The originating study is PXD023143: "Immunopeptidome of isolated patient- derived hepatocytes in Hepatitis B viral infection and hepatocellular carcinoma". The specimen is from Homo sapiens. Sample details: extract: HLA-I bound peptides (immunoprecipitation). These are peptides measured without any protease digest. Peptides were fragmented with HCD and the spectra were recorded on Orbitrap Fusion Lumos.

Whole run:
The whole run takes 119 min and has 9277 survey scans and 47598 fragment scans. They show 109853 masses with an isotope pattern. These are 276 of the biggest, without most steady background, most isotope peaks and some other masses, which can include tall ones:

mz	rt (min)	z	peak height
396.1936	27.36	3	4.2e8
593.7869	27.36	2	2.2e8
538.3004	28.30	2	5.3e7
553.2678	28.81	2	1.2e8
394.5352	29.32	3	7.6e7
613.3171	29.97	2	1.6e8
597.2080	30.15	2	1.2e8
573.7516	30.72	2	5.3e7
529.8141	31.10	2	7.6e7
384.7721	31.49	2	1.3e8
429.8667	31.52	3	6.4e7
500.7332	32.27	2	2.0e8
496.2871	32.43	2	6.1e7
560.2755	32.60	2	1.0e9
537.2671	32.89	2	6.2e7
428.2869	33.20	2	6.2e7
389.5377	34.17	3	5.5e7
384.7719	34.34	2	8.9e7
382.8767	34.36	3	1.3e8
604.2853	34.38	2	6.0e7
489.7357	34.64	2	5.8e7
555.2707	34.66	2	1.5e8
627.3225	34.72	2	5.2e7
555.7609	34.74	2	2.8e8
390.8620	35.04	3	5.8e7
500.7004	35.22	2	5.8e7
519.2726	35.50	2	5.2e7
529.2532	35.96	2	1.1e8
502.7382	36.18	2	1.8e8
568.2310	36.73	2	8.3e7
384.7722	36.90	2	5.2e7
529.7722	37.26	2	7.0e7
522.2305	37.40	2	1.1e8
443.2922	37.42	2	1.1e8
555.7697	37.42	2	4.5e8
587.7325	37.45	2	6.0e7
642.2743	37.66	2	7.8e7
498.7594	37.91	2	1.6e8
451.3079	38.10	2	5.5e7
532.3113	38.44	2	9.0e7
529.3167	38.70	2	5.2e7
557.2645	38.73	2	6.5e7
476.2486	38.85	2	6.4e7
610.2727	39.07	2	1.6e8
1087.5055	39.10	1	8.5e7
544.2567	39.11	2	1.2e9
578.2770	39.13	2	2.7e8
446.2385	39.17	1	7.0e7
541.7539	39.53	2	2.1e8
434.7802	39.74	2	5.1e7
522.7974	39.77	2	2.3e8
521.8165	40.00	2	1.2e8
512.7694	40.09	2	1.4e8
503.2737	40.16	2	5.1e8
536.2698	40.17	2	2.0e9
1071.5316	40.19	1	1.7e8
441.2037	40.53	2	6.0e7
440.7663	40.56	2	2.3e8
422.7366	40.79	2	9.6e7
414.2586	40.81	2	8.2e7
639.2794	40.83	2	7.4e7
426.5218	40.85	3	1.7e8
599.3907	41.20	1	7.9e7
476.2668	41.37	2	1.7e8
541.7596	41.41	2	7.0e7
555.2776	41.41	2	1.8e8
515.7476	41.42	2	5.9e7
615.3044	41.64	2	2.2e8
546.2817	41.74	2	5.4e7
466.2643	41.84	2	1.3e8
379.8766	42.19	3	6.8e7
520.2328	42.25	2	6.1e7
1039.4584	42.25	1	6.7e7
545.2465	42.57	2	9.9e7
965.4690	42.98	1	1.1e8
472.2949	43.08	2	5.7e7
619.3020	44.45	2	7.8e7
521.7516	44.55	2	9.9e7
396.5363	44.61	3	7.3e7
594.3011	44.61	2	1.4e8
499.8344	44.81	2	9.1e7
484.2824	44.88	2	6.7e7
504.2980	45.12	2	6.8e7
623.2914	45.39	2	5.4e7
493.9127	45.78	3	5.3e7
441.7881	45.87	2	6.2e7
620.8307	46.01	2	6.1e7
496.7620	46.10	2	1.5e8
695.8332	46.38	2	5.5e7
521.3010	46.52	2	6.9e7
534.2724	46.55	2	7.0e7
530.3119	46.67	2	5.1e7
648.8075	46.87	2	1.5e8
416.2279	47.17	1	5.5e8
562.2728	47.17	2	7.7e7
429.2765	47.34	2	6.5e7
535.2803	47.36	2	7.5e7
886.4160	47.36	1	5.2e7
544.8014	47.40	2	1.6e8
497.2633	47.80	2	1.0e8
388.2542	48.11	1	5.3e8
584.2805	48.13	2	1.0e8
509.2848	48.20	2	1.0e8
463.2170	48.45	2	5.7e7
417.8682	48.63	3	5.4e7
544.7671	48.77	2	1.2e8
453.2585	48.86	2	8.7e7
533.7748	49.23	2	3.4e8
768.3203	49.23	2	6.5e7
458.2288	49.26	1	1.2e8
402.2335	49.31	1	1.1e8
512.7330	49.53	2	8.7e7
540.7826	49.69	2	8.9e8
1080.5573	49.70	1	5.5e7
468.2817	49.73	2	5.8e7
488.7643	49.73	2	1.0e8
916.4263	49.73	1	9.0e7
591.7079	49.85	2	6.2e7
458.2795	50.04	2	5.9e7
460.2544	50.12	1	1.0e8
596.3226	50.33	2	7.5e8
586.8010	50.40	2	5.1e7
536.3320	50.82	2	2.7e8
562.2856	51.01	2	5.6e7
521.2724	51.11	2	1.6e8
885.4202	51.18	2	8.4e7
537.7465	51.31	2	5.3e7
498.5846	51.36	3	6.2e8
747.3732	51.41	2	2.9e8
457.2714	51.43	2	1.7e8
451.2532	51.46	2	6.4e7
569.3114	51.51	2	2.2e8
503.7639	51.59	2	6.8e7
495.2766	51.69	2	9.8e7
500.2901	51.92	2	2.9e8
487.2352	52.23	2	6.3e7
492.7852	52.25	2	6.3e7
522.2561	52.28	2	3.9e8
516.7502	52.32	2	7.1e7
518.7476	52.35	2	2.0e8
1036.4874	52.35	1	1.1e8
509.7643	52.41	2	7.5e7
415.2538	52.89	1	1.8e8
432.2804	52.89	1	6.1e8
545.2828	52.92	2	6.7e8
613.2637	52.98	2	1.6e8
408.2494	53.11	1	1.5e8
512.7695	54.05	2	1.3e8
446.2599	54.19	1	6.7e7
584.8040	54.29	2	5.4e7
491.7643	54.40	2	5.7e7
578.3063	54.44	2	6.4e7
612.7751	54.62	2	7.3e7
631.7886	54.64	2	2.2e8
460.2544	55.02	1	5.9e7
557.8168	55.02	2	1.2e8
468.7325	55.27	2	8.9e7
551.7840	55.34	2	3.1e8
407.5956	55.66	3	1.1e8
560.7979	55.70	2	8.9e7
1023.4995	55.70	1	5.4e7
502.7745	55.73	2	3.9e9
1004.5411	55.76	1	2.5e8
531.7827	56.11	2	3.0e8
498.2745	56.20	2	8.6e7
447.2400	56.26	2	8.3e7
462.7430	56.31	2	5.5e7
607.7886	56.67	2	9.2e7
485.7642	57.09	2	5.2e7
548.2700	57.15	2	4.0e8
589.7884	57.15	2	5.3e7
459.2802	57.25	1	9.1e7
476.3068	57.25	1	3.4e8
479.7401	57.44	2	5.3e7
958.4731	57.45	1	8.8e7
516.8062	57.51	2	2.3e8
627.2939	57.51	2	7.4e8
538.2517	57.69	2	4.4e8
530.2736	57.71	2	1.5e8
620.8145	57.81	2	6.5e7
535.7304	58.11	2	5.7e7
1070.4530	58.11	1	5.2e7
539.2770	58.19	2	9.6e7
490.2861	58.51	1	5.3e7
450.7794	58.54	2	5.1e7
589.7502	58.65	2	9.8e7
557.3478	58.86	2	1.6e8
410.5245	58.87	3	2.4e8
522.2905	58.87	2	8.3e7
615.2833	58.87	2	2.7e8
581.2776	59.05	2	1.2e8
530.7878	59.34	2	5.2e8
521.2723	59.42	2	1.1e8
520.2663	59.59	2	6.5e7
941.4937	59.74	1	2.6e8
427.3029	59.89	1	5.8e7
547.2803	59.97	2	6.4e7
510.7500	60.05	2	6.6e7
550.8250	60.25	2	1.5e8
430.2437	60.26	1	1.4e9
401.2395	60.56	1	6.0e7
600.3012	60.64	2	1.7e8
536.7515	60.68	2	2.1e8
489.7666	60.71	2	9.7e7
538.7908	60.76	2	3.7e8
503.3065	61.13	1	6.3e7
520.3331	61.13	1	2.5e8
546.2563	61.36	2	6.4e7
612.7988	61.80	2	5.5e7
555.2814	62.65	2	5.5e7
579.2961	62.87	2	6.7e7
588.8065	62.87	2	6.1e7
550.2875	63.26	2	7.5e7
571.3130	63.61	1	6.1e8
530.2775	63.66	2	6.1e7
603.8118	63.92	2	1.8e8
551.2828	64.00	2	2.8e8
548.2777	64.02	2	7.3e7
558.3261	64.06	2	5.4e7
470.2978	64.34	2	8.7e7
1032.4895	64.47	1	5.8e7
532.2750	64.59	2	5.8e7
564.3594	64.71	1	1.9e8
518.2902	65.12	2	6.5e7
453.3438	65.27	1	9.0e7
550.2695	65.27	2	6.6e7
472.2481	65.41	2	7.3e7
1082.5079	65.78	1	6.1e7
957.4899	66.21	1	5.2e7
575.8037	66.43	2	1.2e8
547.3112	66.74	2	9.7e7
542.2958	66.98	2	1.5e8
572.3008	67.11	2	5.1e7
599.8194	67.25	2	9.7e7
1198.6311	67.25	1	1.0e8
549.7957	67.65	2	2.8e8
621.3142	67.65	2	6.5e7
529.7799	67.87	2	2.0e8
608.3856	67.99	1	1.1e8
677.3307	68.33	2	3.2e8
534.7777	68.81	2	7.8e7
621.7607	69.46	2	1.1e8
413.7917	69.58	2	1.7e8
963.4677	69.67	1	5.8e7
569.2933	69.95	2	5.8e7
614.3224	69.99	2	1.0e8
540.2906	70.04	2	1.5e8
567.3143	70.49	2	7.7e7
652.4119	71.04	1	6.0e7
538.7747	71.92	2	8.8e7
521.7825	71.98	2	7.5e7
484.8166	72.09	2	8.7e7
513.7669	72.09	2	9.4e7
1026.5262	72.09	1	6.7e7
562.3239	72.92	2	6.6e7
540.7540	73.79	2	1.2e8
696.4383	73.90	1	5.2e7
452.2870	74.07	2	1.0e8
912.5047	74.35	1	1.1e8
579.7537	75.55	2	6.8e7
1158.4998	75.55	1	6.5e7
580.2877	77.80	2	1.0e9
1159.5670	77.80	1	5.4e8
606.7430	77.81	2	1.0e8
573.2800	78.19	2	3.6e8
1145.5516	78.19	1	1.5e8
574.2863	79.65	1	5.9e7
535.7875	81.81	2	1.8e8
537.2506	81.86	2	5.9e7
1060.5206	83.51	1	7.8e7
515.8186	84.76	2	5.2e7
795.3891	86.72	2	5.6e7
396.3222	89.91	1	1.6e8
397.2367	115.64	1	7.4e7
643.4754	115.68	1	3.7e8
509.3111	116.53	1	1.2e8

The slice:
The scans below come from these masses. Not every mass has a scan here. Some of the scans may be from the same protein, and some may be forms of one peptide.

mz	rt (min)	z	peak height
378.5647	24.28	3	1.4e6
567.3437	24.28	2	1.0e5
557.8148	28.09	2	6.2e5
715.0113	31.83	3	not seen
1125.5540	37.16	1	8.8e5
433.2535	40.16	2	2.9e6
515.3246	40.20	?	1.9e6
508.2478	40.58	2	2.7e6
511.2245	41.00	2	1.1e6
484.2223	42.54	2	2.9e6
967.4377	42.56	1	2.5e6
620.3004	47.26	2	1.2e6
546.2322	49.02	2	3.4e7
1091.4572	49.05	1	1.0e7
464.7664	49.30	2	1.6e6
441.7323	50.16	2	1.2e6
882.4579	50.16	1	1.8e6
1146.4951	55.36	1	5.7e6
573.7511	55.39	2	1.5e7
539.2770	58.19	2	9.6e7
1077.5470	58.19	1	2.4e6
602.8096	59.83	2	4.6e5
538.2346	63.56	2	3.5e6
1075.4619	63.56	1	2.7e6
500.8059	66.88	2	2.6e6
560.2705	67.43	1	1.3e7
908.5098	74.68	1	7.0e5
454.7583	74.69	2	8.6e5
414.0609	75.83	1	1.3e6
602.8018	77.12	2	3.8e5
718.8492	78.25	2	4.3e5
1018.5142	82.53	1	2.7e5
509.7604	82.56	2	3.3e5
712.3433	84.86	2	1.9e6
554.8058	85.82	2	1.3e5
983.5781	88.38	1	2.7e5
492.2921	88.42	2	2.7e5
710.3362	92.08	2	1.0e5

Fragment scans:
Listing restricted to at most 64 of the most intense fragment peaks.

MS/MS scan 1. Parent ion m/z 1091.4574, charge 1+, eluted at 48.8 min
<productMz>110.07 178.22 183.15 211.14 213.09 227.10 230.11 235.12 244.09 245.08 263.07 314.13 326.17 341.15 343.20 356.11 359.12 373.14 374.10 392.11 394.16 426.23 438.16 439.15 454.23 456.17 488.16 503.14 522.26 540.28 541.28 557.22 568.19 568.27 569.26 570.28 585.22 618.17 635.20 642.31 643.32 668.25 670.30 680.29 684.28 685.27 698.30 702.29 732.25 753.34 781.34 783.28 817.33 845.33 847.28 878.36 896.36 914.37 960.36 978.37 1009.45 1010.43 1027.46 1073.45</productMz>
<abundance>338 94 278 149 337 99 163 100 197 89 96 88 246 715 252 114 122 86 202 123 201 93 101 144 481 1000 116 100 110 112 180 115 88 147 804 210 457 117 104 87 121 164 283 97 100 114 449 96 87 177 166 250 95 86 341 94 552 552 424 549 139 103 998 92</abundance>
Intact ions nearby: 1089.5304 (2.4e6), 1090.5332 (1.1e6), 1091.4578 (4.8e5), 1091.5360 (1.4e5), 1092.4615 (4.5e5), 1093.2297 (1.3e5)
Interpretation: LPDQDEM[+15.9949]DL
Confidence: high, 99%
From: Nuclear receptor coactivator 4 (NCOA4, Q13772)
What each peak is: 456.17: PDQD internal, 1027.46: prec-CH4SO, 569.26: b5, 341.15: PDQ internal, 896.36: b8-CH4SO, 914.37: y8-CH4SO, 978.37: y8, 454.23: b4, 585.22: PDQDE internal, 698.30: b6, 960.36: b8, 670.30: a6, 183.15: a2, 326.17: b3, 374.10: DEM[+15.9949]-H2O internal, 394.16: y3, 781.34: b7-CH4SO, 211.14: b2, 392.11: DEM[+15.9949] internal, 359.12: DQD internal, 488.16: DQDE internal, 680.29: b6-H2O, 702.29: y6-CH4SO, 426.23: a4, 1073.45: prec-H2O, 732.25: PDQDEM[+15.9949] internal, 373.14: QDE internal, 845.33: b7

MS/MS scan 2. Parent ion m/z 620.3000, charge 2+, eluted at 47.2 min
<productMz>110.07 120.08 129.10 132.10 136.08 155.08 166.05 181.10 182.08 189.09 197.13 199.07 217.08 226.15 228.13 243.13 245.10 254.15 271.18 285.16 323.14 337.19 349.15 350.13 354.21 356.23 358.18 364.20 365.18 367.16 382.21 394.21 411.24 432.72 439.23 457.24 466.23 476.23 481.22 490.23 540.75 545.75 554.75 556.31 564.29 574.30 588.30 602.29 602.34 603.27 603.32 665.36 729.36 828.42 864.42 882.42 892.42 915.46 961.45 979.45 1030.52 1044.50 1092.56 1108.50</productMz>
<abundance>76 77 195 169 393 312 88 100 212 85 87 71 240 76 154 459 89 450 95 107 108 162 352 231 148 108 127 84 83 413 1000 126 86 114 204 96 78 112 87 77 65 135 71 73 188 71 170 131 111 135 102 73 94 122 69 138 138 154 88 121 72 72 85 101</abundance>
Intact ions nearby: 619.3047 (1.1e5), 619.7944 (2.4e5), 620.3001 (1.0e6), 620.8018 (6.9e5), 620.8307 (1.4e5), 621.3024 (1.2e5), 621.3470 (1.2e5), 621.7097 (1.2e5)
Interpretation: M[+15.9949]PIKDQYSEL
Confidence: high, 99%
From: Ecotropic viral integration site 5 protein homolog (EVI5, O60447)
What each peak is: 243.13: y2-H2O, 136.08: immonium Y, 588.30: prec-CH4SO^2, 132.10: y1, 915.46: b8-CH4SO, 892.42: b7, 882.42: y7, 545.75: b9-H2O^2, 358.18: b3, 828.42: b7-CH4SO, 979.45: b8, 1108.50: b9, 181.10: b2-CH4SO, 729.36: b6, 245.10: b2, 961.45: b8-H2O, 481.22: b8-H2O^2, 1092.56: y9, 365.18: b6^2, 490.23: b8^2, 665.36: b6-CH4SO, 1044.50: b9-CH4SO, 554.75: b9^2

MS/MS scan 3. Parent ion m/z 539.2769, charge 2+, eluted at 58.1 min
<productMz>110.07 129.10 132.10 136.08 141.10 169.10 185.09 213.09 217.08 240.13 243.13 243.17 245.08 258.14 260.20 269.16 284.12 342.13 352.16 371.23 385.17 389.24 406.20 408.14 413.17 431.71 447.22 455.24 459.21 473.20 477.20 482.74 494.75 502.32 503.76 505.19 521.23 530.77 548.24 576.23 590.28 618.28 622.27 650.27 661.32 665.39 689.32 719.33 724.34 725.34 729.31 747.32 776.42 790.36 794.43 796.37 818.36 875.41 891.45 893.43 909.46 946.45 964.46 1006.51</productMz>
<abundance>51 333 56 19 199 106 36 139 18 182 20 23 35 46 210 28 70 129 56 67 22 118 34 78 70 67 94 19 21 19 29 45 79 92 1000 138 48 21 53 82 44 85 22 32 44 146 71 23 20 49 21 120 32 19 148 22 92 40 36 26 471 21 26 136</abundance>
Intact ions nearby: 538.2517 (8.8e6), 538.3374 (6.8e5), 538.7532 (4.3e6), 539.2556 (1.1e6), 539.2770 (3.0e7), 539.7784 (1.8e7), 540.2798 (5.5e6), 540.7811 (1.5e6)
Interpretation: APDEYIEKL
Confidence: high, 99%
From: Phenylalanine-4-hydroxylase (PAH, P00439)
What each peak is: 503.76: y8^2, 909.46: y7, 260.20: y2, 141.10: a2, 240.13: EK-H2O internal, 794.43: y6, 665.39: y5, 213.09: PD internal, 505.19: PDEY internal, 1006.51: y8, 342.13: PDE internal, 747.32: PDEYIE internal, 389.24: y3, 169.10: b2, 502.32: y4, 818.36: b7, 618.28: PDEYI internal, 576.23: b5, 494.75: y8-H2O^2, 408.14: DEY internal, 689.32: b6, 413.17: b4, 284.12: b3, 371.23: y3-H2O, 132.10: y1, 548.24: a5, 521.23: DEYI internal, 258.14: EK internal, 661.32: a6, 891.45: y7-H2O, 185.09: PD-CO internal, 245.08: DE internal, 406.20: EYI internal, 776.42: y6-H2O, 243.17: y2-NH3, 385.17: a4, 530.77: prec-NH3^2, 946.45: b8, 243.13: IE internal, 136.08: immonium Y, 790.36: a7, 217.08: DE-CO internal

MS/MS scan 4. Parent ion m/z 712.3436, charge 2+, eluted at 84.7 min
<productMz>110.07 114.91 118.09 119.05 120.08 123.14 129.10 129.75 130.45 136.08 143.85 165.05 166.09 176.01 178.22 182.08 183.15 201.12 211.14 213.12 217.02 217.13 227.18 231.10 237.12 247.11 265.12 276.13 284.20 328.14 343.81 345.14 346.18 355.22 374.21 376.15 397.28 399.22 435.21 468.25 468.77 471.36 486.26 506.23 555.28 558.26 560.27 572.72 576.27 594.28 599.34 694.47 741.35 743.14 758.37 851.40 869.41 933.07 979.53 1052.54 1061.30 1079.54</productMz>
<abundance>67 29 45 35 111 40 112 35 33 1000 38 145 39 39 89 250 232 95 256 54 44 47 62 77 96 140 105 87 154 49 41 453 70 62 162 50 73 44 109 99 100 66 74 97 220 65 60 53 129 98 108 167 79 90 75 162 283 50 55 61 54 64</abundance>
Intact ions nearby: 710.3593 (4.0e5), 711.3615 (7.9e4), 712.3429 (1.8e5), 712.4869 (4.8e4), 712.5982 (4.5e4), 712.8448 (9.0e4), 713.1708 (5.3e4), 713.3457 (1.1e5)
Interpretation: YTVTEFQPLYY
Confidence: high, 99%
From: Phenylalanine-4-hydroxylase (PAH, P00439)
What each peak is: 136.08: immonium Y, 345.14: y2, 869.41: b7, 211.14: PL internal, 182.08: y1, 183.15: PL-CO internal, 555.28: y4, 851.40: b7-H2O, 374.21: PLY internal, 247.11: b2-H2O, 576.27: b5-H2O, 120.08: immonium F, 265.12: b2, 594.28: b5, 506.23: TEFQ internal, 237.12: a2, 201.12: TV internal, 276.13: FQ internal, 741.35: b6, 231.10: TE internal, 346.18: b3-H2O, 1079.54: b9

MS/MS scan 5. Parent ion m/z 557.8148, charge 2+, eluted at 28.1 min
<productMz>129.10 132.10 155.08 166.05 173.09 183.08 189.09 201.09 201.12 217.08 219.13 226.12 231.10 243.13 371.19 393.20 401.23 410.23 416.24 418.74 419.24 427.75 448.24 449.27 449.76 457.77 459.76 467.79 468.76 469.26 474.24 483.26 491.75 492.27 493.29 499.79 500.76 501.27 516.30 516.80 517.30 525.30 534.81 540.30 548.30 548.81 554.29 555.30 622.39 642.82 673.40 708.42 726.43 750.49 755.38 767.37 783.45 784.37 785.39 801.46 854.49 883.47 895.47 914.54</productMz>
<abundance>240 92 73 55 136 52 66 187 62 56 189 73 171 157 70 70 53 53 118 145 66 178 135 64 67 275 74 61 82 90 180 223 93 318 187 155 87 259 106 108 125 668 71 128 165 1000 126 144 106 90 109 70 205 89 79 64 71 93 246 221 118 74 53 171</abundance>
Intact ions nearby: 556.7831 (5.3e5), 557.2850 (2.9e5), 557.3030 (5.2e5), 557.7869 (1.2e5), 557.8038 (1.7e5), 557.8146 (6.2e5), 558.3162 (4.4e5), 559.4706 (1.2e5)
Interpretation: EALQRKQEL
Confidence: high, 99%
From: Laminin subunit alpha-5 (LAMA5, O15230)
What each peak is: 548.81: prec-H2O^2, 492.27: b8^2, 457.77: y7^2, 483.26: b8-H2O^2, 801.46: y6, 726.43: b6, 201.09: b2, 493.29: y8^2, 427.75: b7^2, 914.54: y7, 243.13: y2-H2O, 418.74: b7-H2O^2, 173.09: a2, 517.30: y4, 854.49: b7, 673.40: y5, 132.10: y1, 783.45: y6-H2O, 708.42: b6-H2O, 371.19: y3-H2O, 419.24: b7-NH3^2, 401.23: y6^2, 183.08: b2-H2O

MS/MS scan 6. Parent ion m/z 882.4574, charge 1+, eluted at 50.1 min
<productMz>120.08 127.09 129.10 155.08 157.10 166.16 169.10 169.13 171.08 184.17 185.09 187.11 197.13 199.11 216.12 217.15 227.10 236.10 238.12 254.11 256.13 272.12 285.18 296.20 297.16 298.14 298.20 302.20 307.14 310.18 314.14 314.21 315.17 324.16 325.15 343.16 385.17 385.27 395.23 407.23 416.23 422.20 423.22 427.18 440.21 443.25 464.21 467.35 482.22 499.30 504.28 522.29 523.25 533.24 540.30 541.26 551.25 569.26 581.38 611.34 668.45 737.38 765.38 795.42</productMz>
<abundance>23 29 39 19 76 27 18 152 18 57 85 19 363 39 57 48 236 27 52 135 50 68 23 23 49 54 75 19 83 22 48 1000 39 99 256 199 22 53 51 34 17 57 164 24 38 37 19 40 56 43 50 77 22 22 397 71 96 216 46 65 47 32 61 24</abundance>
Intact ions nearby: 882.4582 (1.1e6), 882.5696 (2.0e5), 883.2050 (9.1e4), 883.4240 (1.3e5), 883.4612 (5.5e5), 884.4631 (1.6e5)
Interpretation: SPSAPEPVV
Confidence: high, 99%
From: SEC14-like protein 1 (SEC14L1, Q92503)
What each peak is: 314.21: y3, 540.30: y5, 197.13: PV internal, 325.15: b4-H2O, 227.10: PE internal, 569.26: b6, 343.16: b4, 423.22: PEPV internal, 169.13: PV-CO internal, 324.16: PEP internal, 551.25: b6-H2O, 185.09: b2, 522.29: y5-H2O, 157.10: a2, 541.26: a6, 272.12: b3, 611.34: y6, 765.38: b8, 422.20: b5-H2O, 482.22: PSAPE internal, 298.14: APE internal, 238.12: PSA-H2O internal, 256.13: PSA internal, 217.15: y2, 199.11: PE-CO internal, 315.17: a4, 440.21: b5, 443.25: y4, 737.38: a8, 795.42: y8, 296.20: y3-H2O, 385.17: SAPE internal, 169.10: AP internal

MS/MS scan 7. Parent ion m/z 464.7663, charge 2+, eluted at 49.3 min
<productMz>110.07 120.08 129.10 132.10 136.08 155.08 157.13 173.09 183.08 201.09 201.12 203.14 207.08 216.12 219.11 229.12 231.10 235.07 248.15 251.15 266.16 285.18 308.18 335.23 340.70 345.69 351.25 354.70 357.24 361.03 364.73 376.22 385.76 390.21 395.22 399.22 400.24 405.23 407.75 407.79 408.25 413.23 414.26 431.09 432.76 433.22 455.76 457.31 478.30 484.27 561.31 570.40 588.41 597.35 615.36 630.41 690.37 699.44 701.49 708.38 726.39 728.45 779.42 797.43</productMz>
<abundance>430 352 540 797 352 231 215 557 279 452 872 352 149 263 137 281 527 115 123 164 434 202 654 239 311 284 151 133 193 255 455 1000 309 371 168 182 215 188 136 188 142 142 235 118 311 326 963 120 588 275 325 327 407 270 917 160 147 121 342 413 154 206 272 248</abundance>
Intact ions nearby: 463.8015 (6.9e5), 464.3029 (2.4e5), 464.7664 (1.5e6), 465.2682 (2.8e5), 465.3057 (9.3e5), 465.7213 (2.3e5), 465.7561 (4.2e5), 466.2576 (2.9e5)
Interpretation: EAIHKFAL
Confidence: high, 99%
From: Sorting nexin-10 (SNX10, Q9Y5X0)
What each peak is: 455.76: prec-H2O^2, 615.36: y5, 132.10: y1, 308.18: y5^2, 478.30: y4, 173.09: a2, 364.73: y6^2, 201.09: b2, 266.16: HK internal, 110.07: immonium H, 708.38: b6-H2O, 390.21: b7-H2O^2, 203.14: y2, 120.08: immonium F, 433.22: b4-H2O, 561.31: b5-H2O, 183.08: b2-H2O, 484.27: HKFA internal, 779.42: b7-H2O, 797.43: b7, 400.24: y7^2, 728.45: y6, 399.22: b7^2, 251.15: IH internal, 726.39: b6, 413.23: HKF internal, 219.11: FA internal, 354.70: b6-H2O^2

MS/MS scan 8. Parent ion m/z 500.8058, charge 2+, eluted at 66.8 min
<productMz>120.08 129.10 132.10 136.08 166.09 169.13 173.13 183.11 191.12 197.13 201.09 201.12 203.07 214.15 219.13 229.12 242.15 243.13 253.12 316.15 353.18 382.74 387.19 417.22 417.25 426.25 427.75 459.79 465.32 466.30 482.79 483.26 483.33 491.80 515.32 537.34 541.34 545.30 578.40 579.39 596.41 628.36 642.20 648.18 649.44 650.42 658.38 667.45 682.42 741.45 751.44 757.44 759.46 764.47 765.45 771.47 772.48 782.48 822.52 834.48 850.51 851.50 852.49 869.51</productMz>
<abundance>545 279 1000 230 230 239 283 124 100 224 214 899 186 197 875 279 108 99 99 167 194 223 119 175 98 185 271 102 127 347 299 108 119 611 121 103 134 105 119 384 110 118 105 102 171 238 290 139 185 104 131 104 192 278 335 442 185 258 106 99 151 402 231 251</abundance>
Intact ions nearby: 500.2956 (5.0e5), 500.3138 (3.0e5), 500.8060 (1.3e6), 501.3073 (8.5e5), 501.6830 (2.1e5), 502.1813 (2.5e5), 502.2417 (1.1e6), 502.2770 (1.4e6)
Interpretation: QLKILADSI
Confidence: high, 99%
From: Phenylalanine-4-hydroxylase (PAH, P00439)
What each peak is: 132.10: y1, 201.12: y2-H2O, 219.13: y2, 491.80: prec-H2O^2, 851.50: b8-H2O, 579.39: b5-NH3, 466.30: b4-NH3, 765.45: b7-NH3, 764.47: b7-H2O, 782.48: b7, 869.51: b8, 650.42: b6-NH3, 852.49: b8-NH3, 382.74: b7-H2O^2, 214.15: a2, 759.46: y7, 203.07: DS internal, 426.25: b8-H2O^2, 649.44: b6-H2O, 316.15: y3-H2O, 667.45: b6, 465.32: b4-H2O, 578.40: b5-H2O, 387.19: y4-H2O, 483.33: b4, 596.41: b5, 242.15: b2, 741.45: y7-H2O

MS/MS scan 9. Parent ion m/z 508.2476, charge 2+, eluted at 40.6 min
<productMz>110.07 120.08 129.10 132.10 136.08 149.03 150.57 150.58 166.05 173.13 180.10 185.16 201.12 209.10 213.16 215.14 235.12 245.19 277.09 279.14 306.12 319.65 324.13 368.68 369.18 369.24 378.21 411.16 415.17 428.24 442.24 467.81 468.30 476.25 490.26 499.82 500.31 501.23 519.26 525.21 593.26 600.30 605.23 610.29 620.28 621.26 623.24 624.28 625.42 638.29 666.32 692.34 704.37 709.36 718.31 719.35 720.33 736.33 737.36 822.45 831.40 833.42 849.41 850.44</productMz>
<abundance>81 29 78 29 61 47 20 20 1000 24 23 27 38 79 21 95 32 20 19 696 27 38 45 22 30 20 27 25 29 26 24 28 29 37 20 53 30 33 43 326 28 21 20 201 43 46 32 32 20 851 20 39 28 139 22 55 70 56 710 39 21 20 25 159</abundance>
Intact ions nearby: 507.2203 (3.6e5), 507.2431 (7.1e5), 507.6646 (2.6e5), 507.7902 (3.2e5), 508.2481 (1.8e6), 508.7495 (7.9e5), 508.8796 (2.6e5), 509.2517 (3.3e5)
Interpretation: HADSNIVIM[+15.9949]
Confidence: high, 99%
From: Ras-related protein Rab-11A (RAB11A, P62491) (or a close relative)
What each peak is: 166.05: y1, 638.29: b6, 737.36: b7, 279.14: y2, 525.21: b5, 610.29: a6, 850.44: b8, 709.36: a7, 215.14: y2-CH4SO, 110.07: immonium H, 209.10: b2, 720.33: b7-NH3, 719.35: b7-H2O, 621.26: b6-NH3, 324.13: b3, 620.28: b6-H2O, 822.45: a8, 319.65: b6^2, 476.25: prec-CH4SO^2, 369.18: b7^2, 306.12: b3-H2O, 378.21: y3, 185.16: IV-CO internal, 411.16: b4, 213.16: IV internal, 833.42: b8-NH3

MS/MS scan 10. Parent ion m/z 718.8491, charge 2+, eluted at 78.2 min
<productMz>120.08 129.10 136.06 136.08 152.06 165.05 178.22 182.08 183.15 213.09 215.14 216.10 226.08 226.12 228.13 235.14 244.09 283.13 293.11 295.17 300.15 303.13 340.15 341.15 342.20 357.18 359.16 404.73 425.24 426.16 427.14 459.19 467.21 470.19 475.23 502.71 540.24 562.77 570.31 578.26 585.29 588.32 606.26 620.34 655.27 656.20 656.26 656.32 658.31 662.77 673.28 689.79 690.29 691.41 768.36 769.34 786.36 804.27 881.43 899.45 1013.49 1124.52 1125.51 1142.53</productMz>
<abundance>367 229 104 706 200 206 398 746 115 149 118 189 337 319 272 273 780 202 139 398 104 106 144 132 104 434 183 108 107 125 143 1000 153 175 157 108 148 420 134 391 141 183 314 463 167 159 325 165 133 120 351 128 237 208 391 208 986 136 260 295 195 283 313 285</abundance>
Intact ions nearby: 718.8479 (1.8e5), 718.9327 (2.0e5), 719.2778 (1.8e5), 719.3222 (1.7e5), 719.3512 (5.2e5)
Interpretation: QTEQADLINELY
Confidence: high, 99%
From: Ubiquitin carboxyl-terminal hydrolase 47 (USP47, Q96K76)
What each peak is: 786.36: b7, 182.08: y1, 136.08: immonium Y, 357.18: INE internal, 295.17: y2, 768.36: b7-H2O, 673.28: b6, 656.26: b6-NH3, 1125.51: b10-NH3, 899.45: b8, 1142.53: b10, 1124.52: b10-H2O, 881.43: b8-H2O, 769.34: b7-NH3, 1013.49: b9, 359.16: b3, 470.19: b4-NH3, 655.27: b6-H2O, 213.09: b2-NH3, 540.24: b5-H2O, 341.15: b3-H2O, 342.20: DLI internal, 300.15: ADL internal

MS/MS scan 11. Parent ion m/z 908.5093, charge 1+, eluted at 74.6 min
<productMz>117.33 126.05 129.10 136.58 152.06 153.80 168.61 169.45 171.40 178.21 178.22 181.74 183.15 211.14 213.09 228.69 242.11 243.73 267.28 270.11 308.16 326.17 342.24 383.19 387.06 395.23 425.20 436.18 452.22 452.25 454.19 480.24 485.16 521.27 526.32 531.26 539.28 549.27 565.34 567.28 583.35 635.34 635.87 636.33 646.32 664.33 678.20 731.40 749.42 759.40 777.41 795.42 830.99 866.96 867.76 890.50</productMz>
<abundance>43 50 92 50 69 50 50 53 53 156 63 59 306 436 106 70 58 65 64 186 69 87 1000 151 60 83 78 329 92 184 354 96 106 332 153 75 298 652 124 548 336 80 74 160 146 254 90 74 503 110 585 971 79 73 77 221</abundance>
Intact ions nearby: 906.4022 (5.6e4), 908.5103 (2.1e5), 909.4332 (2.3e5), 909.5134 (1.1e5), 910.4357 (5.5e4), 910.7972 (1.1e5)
Interpretation: LPDGPSPLL
Confidence: high, 99%
From: Cdc42 effector protein 2 (CDC42EP2, O14613)
What each peak is: 342.24: y3, 795.42: y8, 549.27: b6-H2O, 777.41: b8, 567.28: b6, 749.42: a8, 211.14: b2, 454.19: PDGPS internal, 583.35: y6, 183.15: a2, 539.28: a6, 664.33: b7, 890.50: prec-H2O, 270.11: PDG internal, 452.25: a5, 636.33: a7, 526.32: y5, 383.19: b4, 646.32: b7-H2O, 565.34: y6-H2O, 759.40: b8-H2O, 213.09: PD internal, 480.24: b5, 326.17: b3, 395.23: PSPL internal, 242.11: GPS internal

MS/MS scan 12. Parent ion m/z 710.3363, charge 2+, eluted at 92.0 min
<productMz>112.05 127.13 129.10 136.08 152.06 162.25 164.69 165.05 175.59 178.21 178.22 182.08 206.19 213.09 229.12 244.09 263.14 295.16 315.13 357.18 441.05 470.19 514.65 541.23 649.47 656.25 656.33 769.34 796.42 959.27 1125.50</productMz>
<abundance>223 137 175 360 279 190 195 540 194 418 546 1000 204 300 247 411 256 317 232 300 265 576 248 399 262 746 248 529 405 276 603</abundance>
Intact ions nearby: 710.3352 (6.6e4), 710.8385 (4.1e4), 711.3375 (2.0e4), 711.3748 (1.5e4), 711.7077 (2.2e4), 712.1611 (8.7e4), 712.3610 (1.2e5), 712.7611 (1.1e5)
Against scan 10, this peptide measures about 17.03 Da lighter. The peaks in common include scan 10's y1 and y2. Shifted by that mass: scan 10's b6 to 656.25, b7 to 769.34, b10 to 1125.50.
Interpretation: [-17.0265]-QTEQADLINELY
Confidence: high, 99%
From: Ubiquitin carboxyl-terminal hydrolase 47 (USP47, Q96K76)
What each peak is: 182.08: y1, 656.25: b6, 1125.50: b10, 470.19: b4, 769.34: b7, 244.09: NE internal, 541.23: b5, 136.08: immonium Y, 295.16: y2, 357.18: INE internal, 213.09: b2, 229.12: DL internal, 315.13: QAD internal

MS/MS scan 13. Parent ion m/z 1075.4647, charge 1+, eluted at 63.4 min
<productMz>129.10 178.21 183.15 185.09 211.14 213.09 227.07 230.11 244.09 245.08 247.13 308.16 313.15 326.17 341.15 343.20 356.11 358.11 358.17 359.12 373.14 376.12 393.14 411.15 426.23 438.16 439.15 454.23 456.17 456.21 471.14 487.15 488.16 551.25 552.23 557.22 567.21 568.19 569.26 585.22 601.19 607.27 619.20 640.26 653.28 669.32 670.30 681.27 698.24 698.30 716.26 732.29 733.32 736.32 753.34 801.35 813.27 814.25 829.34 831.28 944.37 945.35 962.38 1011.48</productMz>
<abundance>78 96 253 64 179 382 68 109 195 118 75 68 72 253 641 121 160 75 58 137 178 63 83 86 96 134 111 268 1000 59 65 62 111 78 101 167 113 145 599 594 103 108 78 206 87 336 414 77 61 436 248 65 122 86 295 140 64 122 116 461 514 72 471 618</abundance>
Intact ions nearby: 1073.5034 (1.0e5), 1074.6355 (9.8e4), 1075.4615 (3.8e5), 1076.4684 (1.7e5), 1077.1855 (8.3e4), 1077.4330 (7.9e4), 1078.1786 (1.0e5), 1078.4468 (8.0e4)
Compared with scan 1, this peptide measures about 15.99 Da lighter. Recurring here: scan 1's b2, b3, b4, b5 and b6. Shifted by that mass: scan 1's b7 to 829.34, b8 to 944.37, y8 to 962.38.
Interpretation: LPDQDEMDL
Confidence: high, 99%
From: Nuclear receptor coactivator 4 (NCOA4, Q13772)
What each peak is: 456.17: PDQD internal, 341.15: PDQ internal, 569.26: b5, 585.22: PDQDE internal, 944.37: b8, 962.38: y8, 698.30: b6, 670.30: a6, 454.23: b4, 326.17: b3, 183.15: a2, 716.26: PDQDEM internal, 211.14: b2, 373.14: QDE internal, 801.35: a7, 359.12: DQD internal, 829.34: b7, 488.16: DQDE internal, 552.23: b5-NH3, 426.23: a4, 551.25: b5-H2O, 681.27: b6-NH3, 358.11: DEM-H2O internal, 247.13: y2, 945.35: y8-NH3, 732.29: y6-H2O, 376.12: DEM internal

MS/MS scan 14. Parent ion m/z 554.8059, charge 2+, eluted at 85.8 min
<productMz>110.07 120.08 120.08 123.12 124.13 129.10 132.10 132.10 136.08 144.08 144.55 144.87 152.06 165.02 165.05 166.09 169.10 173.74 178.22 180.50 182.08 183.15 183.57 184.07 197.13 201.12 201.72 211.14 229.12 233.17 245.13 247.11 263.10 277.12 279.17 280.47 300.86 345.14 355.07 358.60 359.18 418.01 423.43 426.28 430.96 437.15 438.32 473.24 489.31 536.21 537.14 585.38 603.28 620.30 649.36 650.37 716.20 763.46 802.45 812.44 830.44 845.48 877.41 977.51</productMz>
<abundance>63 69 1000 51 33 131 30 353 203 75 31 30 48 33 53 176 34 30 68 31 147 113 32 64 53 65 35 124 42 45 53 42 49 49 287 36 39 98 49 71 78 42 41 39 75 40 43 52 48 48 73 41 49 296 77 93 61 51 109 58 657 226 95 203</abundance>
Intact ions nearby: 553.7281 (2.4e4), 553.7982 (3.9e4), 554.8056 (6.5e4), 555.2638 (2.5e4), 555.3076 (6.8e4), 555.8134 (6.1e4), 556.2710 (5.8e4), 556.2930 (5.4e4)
Interpretation: KTDQFPLFL
Confidence: high, 99%
From: FAS-associated factor 1 (FAF1, Q9UNN5)
What each peak is: 120.08: immonium F, 830.44: b7, 132.10: y1, 620.30: b5, 279.17: y2, 977.51: b8, 211.14: PL internal, 183.15: PL-CO internal, 802.45: a7, 345.14: TDQ internal, 359.18: b6^2, 812.44: b7-H2O, 245.13: FP internal, 473.24: b4, 603.28: b5-NH3, 489.31: y4

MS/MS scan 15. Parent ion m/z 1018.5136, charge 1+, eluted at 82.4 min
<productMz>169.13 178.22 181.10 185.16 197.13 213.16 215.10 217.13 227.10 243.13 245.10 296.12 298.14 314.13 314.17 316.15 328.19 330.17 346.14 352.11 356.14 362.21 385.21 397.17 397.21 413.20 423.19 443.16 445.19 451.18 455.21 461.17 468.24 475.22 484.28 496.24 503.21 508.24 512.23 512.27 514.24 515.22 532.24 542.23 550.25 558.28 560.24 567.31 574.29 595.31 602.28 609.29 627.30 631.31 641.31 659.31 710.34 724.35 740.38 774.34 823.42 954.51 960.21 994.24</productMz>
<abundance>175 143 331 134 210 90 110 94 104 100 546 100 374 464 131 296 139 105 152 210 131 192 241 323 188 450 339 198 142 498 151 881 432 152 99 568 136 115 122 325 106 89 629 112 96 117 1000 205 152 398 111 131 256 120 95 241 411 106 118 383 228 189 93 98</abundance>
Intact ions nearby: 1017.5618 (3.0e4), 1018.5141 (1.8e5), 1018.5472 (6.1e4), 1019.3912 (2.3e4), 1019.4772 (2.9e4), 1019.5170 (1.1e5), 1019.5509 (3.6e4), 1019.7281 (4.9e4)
Interpretation: M[+15.9949]PTDVVDLL
Confidence: high, 99%
From: WD repeat-containing protein 7 (WDR7, Q9Y4E6)
What each peak is: 560.24: b5, 461.17: b4, 532.24: a5, 496.24: b5-CH4SO, 245.10: b2, 314.13: PTD internal, 413.20: PTDV internal, 710.34: b7-CH4SO, 595.31: b6-CH4SO, 774.34: b7, 298.14: TDV-H2O internal, 181.10: b2-CH4SO, 512.27: PTDVV internal, 397.17: b4-CH4SO, 316.15: TDV internal, 627.30: PTDVVD internal, 659.31: b6, 823.42: b8-CH4SO, 443.16: b4-H2O, 954.51: prec-CH4SO, 346.14: b3, 328.19: VDL internal, 314.17: DVV internal, 631.31: a6, 542.23: b5-H2O, 296.12: PTD-H2O internal

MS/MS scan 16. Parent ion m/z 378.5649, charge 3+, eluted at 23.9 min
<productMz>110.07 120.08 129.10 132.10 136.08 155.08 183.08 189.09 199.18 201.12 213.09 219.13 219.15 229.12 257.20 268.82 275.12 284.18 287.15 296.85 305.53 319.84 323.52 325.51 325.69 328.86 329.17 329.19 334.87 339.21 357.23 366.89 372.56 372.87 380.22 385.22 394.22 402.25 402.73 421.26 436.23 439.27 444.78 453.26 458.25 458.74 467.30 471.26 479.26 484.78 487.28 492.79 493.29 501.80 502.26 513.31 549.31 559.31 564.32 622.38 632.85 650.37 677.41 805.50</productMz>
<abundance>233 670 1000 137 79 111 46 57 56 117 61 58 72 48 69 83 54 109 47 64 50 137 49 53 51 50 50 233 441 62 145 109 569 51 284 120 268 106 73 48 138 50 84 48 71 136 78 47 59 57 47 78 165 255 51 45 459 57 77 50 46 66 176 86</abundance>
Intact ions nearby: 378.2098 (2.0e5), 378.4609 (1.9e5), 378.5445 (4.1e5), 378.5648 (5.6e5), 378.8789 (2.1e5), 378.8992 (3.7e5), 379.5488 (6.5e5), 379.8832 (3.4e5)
Interpretation: EAKKKFRNL
Confidence: high, 99%
From: Prolyl hydroxylase EGLN3 (EGLN3, Q9H6Z9)
What each peak is: 120.08: immonium F, 372.56: prec-H2O^3, 549.31: y4, 501.80: b8^2, 677.41: y5, 493.29: b8-NH3^2, 132.10: y1, 284.18: b5-H2O^2, 402.25: y3, 805.50: y6, 444.78: b7^2, 492.79: b8-H2O^2, 467.30: y7^2, 339.21: y5^2, 439.27: b4-H2O, 229.12: y2-NH3, 183.08: b2-H2O

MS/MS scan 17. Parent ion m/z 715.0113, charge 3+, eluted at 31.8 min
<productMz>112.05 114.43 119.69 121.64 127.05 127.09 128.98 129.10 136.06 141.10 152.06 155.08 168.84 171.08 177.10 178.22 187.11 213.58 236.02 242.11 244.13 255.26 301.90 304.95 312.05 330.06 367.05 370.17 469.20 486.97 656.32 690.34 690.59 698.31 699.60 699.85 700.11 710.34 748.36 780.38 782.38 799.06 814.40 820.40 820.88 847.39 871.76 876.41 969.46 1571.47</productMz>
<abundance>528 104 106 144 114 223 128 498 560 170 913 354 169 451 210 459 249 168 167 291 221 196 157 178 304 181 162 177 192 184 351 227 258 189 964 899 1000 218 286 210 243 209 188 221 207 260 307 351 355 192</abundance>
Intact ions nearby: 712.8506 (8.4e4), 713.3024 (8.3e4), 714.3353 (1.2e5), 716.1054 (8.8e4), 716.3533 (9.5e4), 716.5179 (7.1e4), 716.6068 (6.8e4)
Interpretation: unidentified

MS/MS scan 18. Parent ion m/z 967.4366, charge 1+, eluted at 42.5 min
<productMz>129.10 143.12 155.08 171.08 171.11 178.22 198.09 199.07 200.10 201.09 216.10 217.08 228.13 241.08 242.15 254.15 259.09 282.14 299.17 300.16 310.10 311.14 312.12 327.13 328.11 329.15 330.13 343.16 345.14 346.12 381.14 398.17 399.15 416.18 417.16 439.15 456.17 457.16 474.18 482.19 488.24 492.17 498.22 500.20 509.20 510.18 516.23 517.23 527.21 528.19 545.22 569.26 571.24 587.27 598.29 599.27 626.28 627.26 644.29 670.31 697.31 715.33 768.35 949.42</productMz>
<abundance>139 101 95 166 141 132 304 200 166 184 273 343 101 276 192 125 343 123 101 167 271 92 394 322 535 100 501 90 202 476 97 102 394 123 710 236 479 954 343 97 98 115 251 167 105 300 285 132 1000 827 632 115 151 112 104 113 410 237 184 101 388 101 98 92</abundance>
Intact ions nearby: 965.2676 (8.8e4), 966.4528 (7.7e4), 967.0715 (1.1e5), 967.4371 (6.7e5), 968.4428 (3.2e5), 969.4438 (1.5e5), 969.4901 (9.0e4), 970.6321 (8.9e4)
Interpretation: QSEEAVAAY
Confidence: high, 99%
From: Peroxisomal targeting signal 1 receptor (PEX5, P50542)
What each peak is: 527.21: b5-H2O, 457.16: b4-NH3, 528.19: b5-NH3, 417.16: SEEA internal, 545.22: b5, 328.11: SEE-H2O internal, 330.13: EEA internal, 456.17: b4-H2O, 346.12: SEE internal, 626.28: b6-H2O, 312.12: EEA-H2O internal, 697.31: b7-H2O, 474.18: b4, 216.10: b2, 627.26: b6-NH3, 345.14: b3, 242.15: AVA internal, 644.29: b6, 300.16: EAV internal, 517.23: a5, 282.14: EAV-H2O internal, 715.33: b7, 768.35: b8-H2O, 949.42: prec-H2O

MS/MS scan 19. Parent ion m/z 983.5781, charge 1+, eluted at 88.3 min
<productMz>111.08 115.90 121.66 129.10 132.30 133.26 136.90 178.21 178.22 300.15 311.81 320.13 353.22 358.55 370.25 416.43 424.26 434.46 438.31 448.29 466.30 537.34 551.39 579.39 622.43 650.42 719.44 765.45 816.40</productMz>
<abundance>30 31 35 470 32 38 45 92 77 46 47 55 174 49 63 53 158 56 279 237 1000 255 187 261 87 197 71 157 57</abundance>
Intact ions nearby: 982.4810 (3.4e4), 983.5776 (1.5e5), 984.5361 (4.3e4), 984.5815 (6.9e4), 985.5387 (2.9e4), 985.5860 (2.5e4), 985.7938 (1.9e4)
Relative to scan 8, this peptide measures about 17.03 Da lighter. Moved by the same mass: that scan's b4 to 466.30, b5 to 579.39, b6 to 650.42, b7 to 765.45.
Interpretation: [-17.0265]-QLKILADSI
Confidence: high, 98%
From: Phenylalanine-4-hydroxylase (PAH, P00439)
What each peak is: 466.30: b4, 438.31: a4, 579.39: b5, 448.29: b4-H2O, 650.42: b6, 551.39: a5, 353.22: b3, 765.45: b7, 622.43: a6, 300.15: LAD internal

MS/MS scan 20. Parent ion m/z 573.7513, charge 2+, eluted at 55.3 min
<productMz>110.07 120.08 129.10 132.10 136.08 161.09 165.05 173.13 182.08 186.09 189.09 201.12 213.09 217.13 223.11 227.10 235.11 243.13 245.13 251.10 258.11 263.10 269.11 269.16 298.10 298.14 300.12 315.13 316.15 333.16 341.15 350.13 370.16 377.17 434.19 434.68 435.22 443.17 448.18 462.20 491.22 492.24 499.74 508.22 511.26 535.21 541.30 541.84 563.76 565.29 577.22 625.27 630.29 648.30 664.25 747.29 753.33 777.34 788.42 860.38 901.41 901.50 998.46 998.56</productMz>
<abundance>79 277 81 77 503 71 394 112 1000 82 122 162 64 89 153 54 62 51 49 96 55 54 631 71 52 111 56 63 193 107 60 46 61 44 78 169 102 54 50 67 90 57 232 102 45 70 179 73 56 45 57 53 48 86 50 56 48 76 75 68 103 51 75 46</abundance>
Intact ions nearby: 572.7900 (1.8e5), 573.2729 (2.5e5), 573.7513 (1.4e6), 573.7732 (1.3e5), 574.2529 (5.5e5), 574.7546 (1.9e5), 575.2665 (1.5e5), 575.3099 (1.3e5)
Interpretation: LSDFGQETSY
Confidence: high, 99%
From: Phenylalanine-4-hydroxylase (PAH, P00439)
What each peak is: 182.08: y1, 269.11: y2, 136.08: immonium Y, 120.08: immonium F, 316.15: b3, 201.12: b2, 189.09: TS internal, 173.13: a2, 298.14: b3-H2O, 333.16: FGQ internal, 251.10: y2-H2O, 648.30: b6, 186.09: GQ internal, 777.34: b7, 161.09: TS-CO internal, 860.38: b8-H2O, 462.20: FGQE internal, 315.13: GQE internal, 235.11: DF-CO internal, 370.16: y3, 258.11: QE internal, 263.10: DF internal, 448.18: DFGQ internal, 630.29: b6-H2O, 350.13: SDF internal

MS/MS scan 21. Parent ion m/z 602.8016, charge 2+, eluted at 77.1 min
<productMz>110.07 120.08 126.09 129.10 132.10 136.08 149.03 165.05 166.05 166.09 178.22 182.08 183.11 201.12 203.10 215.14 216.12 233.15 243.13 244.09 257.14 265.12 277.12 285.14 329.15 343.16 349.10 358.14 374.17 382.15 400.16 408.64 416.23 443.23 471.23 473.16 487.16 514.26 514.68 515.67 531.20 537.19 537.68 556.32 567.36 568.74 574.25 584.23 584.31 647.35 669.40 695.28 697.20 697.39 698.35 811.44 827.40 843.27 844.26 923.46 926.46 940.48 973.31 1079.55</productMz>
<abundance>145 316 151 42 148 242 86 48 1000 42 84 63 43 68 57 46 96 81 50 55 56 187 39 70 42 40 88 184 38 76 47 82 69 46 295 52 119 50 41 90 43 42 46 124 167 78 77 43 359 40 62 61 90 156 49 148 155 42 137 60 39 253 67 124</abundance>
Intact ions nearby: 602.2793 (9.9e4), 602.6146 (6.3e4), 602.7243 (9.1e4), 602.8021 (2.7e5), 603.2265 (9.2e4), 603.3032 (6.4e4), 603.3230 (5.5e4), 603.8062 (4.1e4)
Interpretation: IPMELINEVM[+15.9949]
Confidence: high, 99%
From: Histone acetyltransferase KAT2B (KAT2B, Q92831)
What each peak is: 166.05: y1, 584.31: b5, 471.23: b4, 940.48: b8, 265.12: y2, 358.14: PME internal, 697.39: b6, 811.44: b7, 556.32: a5, 201.12: y2-CH4SO, 669.40: a6, 698.35: PMELIN internal, 443.23: a4, 343.16: NEV internal, 374.17: MEL internal

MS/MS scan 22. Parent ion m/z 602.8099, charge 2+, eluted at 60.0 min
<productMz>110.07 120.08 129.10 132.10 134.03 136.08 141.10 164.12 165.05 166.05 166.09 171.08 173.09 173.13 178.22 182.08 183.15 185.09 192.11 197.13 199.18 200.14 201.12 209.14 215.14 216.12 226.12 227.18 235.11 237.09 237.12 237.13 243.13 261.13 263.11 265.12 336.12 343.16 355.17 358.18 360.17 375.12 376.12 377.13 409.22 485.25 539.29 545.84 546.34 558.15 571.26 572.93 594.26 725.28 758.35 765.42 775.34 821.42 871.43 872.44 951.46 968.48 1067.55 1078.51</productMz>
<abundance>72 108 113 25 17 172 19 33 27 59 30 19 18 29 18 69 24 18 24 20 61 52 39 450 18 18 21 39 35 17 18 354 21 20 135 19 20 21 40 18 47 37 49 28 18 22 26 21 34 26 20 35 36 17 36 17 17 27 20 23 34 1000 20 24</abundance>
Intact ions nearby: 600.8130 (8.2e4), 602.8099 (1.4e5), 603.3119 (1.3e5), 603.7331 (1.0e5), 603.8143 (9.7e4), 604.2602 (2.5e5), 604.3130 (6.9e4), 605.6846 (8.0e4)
Interpretation: HVPLFSDRSF
Confidence: high, 99%
From: Phenylalanine-4-hydroxylase (PAH, P00439)
What each peak is: 968.48: y8, 209.14: a2, 237.13: b2, 120.08: immonium F, 110.07: immonium H, 758.35: y6, 594.26: y5-NH3, 235.11: y2-H2O, 951.46: y8-NH3, 166.09: y1, 1067.55: y9, 871.43: y7, 197.13: VP internal, 409.22: y3

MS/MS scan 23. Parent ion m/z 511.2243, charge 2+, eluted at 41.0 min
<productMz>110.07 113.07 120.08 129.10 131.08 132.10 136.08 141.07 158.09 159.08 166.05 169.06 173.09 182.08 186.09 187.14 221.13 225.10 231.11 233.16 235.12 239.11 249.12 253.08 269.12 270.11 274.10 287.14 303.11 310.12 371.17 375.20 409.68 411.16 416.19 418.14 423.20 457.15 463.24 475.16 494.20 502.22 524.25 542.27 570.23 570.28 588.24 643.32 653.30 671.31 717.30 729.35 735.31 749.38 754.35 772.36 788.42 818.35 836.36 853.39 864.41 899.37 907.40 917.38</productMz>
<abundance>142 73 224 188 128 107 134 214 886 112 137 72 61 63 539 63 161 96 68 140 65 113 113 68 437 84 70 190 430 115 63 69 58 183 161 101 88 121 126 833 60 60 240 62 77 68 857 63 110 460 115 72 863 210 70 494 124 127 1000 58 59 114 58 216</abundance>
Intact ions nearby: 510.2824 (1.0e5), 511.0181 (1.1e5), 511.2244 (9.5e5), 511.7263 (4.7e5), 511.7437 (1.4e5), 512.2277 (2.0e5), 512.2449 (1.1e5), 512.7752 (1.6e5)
Interpretation: NATFIGDHM[+15.9949]
Confidence: high, 99%
From: WD repeat-containing protein 7 (WDR7, Q9Y4E6)
What each peak is: 836.36: y7, 158.09: a2, 735.31: y6, 588.24: y5, 475.16: y4, 186.09: b2, 772.36: y7-CH4SO, 671.31: y6-CH4SO, 269.12: b3-H2O, 303.11: y2, 524.25: y5-CH4SO, 120.08: immonium F, 287.14: b3, 411.16: y4-CH4SO, 221.13: TF-CO internal, 416.19: b4-H2O, 110.07: immonium H, 166.05: y1, 818.35: y7-H2O, 457.15: y4-H2O, 717.30: y6-H2O, 310.12: GDH internal, 249.12: TF internal, 239.11: y2-CH4SO, 418.14: y3, 423.20: IGDH internal, 270.11: b3-NH3, 570.23: y5-H2O, 169.06: b2-NH3, 231.11: TF-H2O internal, 173.09: AT internal, 502.22: prec-H2O^2, 907.40: y8, 409.68: y7-H2O^2

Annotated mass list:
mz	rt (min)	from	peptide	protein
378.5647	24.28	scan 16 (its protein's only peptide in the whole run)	EAKKKFRNL	EGLN3 (rests on one peptide)
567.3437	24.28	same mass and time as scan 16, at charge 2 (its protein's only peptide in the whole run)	EAKKKFRNL	EGLN3 (rests on one peptide)
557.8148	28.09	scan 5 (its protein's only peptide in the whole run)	EALQRKQEL	LAMA5 (rests on one peptide)
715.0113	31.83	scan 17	no label	-
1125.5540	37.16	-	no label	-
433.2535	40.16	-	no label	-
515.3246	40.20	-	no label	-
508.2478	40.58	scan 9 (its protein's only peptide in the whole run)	HADSNIVIM[+15.9949]	RAB11A (or a close relative) (rests on one peptide)
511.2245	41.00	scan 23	NATFIGDHM[+15.9949]	WDR7
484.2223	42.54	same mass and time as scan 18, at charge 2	QSEEAVAAY	PEX5
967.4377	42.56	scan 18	QSEEAVAAY	PEX5
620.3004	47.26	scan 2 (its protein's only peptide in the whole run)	M[+15.9949]PIKDQYSEL	EVI5 (rests on one peptide)
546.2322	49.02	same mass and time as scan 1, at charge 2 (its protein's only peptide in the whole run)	LPDQDEM[+15.9949]DL	NCOA4 (rests on one peptide)
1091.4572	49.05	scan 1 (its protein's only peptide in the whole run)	LPDQDEM[+15.9949]DL	NCOA4 (rests on one peptide)
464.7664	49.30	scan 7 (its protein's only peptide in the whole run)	EAIHKFAL	SNX10 (rests on one peptide)
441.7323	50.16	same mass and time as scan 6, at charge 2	SPSAPEPVV	SEC14L1
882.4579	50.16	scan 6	SPSAPEPVV	SEC14L1
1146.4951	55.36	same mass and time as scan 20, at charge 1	LSDFGQETSY	PAH
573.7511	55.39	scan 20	LSDFGQETSY	PAH
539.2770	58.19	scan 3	APDEYIEKL	PAH
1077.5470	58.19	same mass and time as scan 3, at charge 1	APDEYIEKL	PAH
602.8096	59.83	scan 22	HVPLFSDRSF	PAH
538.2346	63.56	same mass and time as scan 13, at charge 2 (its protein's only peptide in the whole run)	LPDQDEMDL	NCOA4 (rests on one peptide)
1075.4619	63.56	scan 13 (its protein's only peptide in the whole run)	LPDQDEMDL	NCOA4 (rests on one peptide)
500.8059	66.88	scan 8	QLKILADSI	PAH
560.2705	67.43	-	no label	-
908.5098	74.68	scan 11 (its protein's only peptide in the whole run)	LPDGPSPLL	CDC42EP2 (rests on one peptide)
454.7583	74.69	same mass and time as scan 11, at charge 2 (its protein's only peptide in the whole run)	LPDGPSPLL	CDC42EP2 (rests on one peptide)
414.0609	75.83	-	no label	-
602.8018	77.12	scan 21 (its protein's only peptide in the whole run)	IPMELINEVM[+15.9949]	KAT2B (rests on one peptide)
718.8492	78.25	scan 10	QTEQADLINELY	USP47
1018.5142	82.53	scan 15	M[+15.9949]PTDVVDLL	WDR7
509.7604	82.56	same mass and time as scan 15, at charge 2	M[+15.9949]PTDVVDLL	WDR7
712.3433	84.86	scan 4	YTVTEFQPLYY	PAH
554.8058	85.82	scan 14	KTDQFPLFL	FAF1
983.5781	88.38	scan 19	[-17.0265]-QLKILADSI	PAH
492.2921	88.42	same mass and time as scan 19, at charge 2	[-17.0265]-QLKILADSI	PAH
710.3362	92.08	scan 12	[-17.0265]-QTEQADLINELY	USP47

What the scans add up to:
- Scans 3, 4, 8, 19, 20 and 22: 5 peptides of Phenylalanine-4-hydroxylase (PAH, P00439). These scans cover residues 15-24, 290-299, 313-321, 377-387 and 429-437 of its 452 residues.
- Scans 15 and 23: 2 peptides of WD repeat-containing protein 7 (WDR7, Q9Y4E6). These scans cover residues 906-914 and 1317-1325 of its 1490 residues.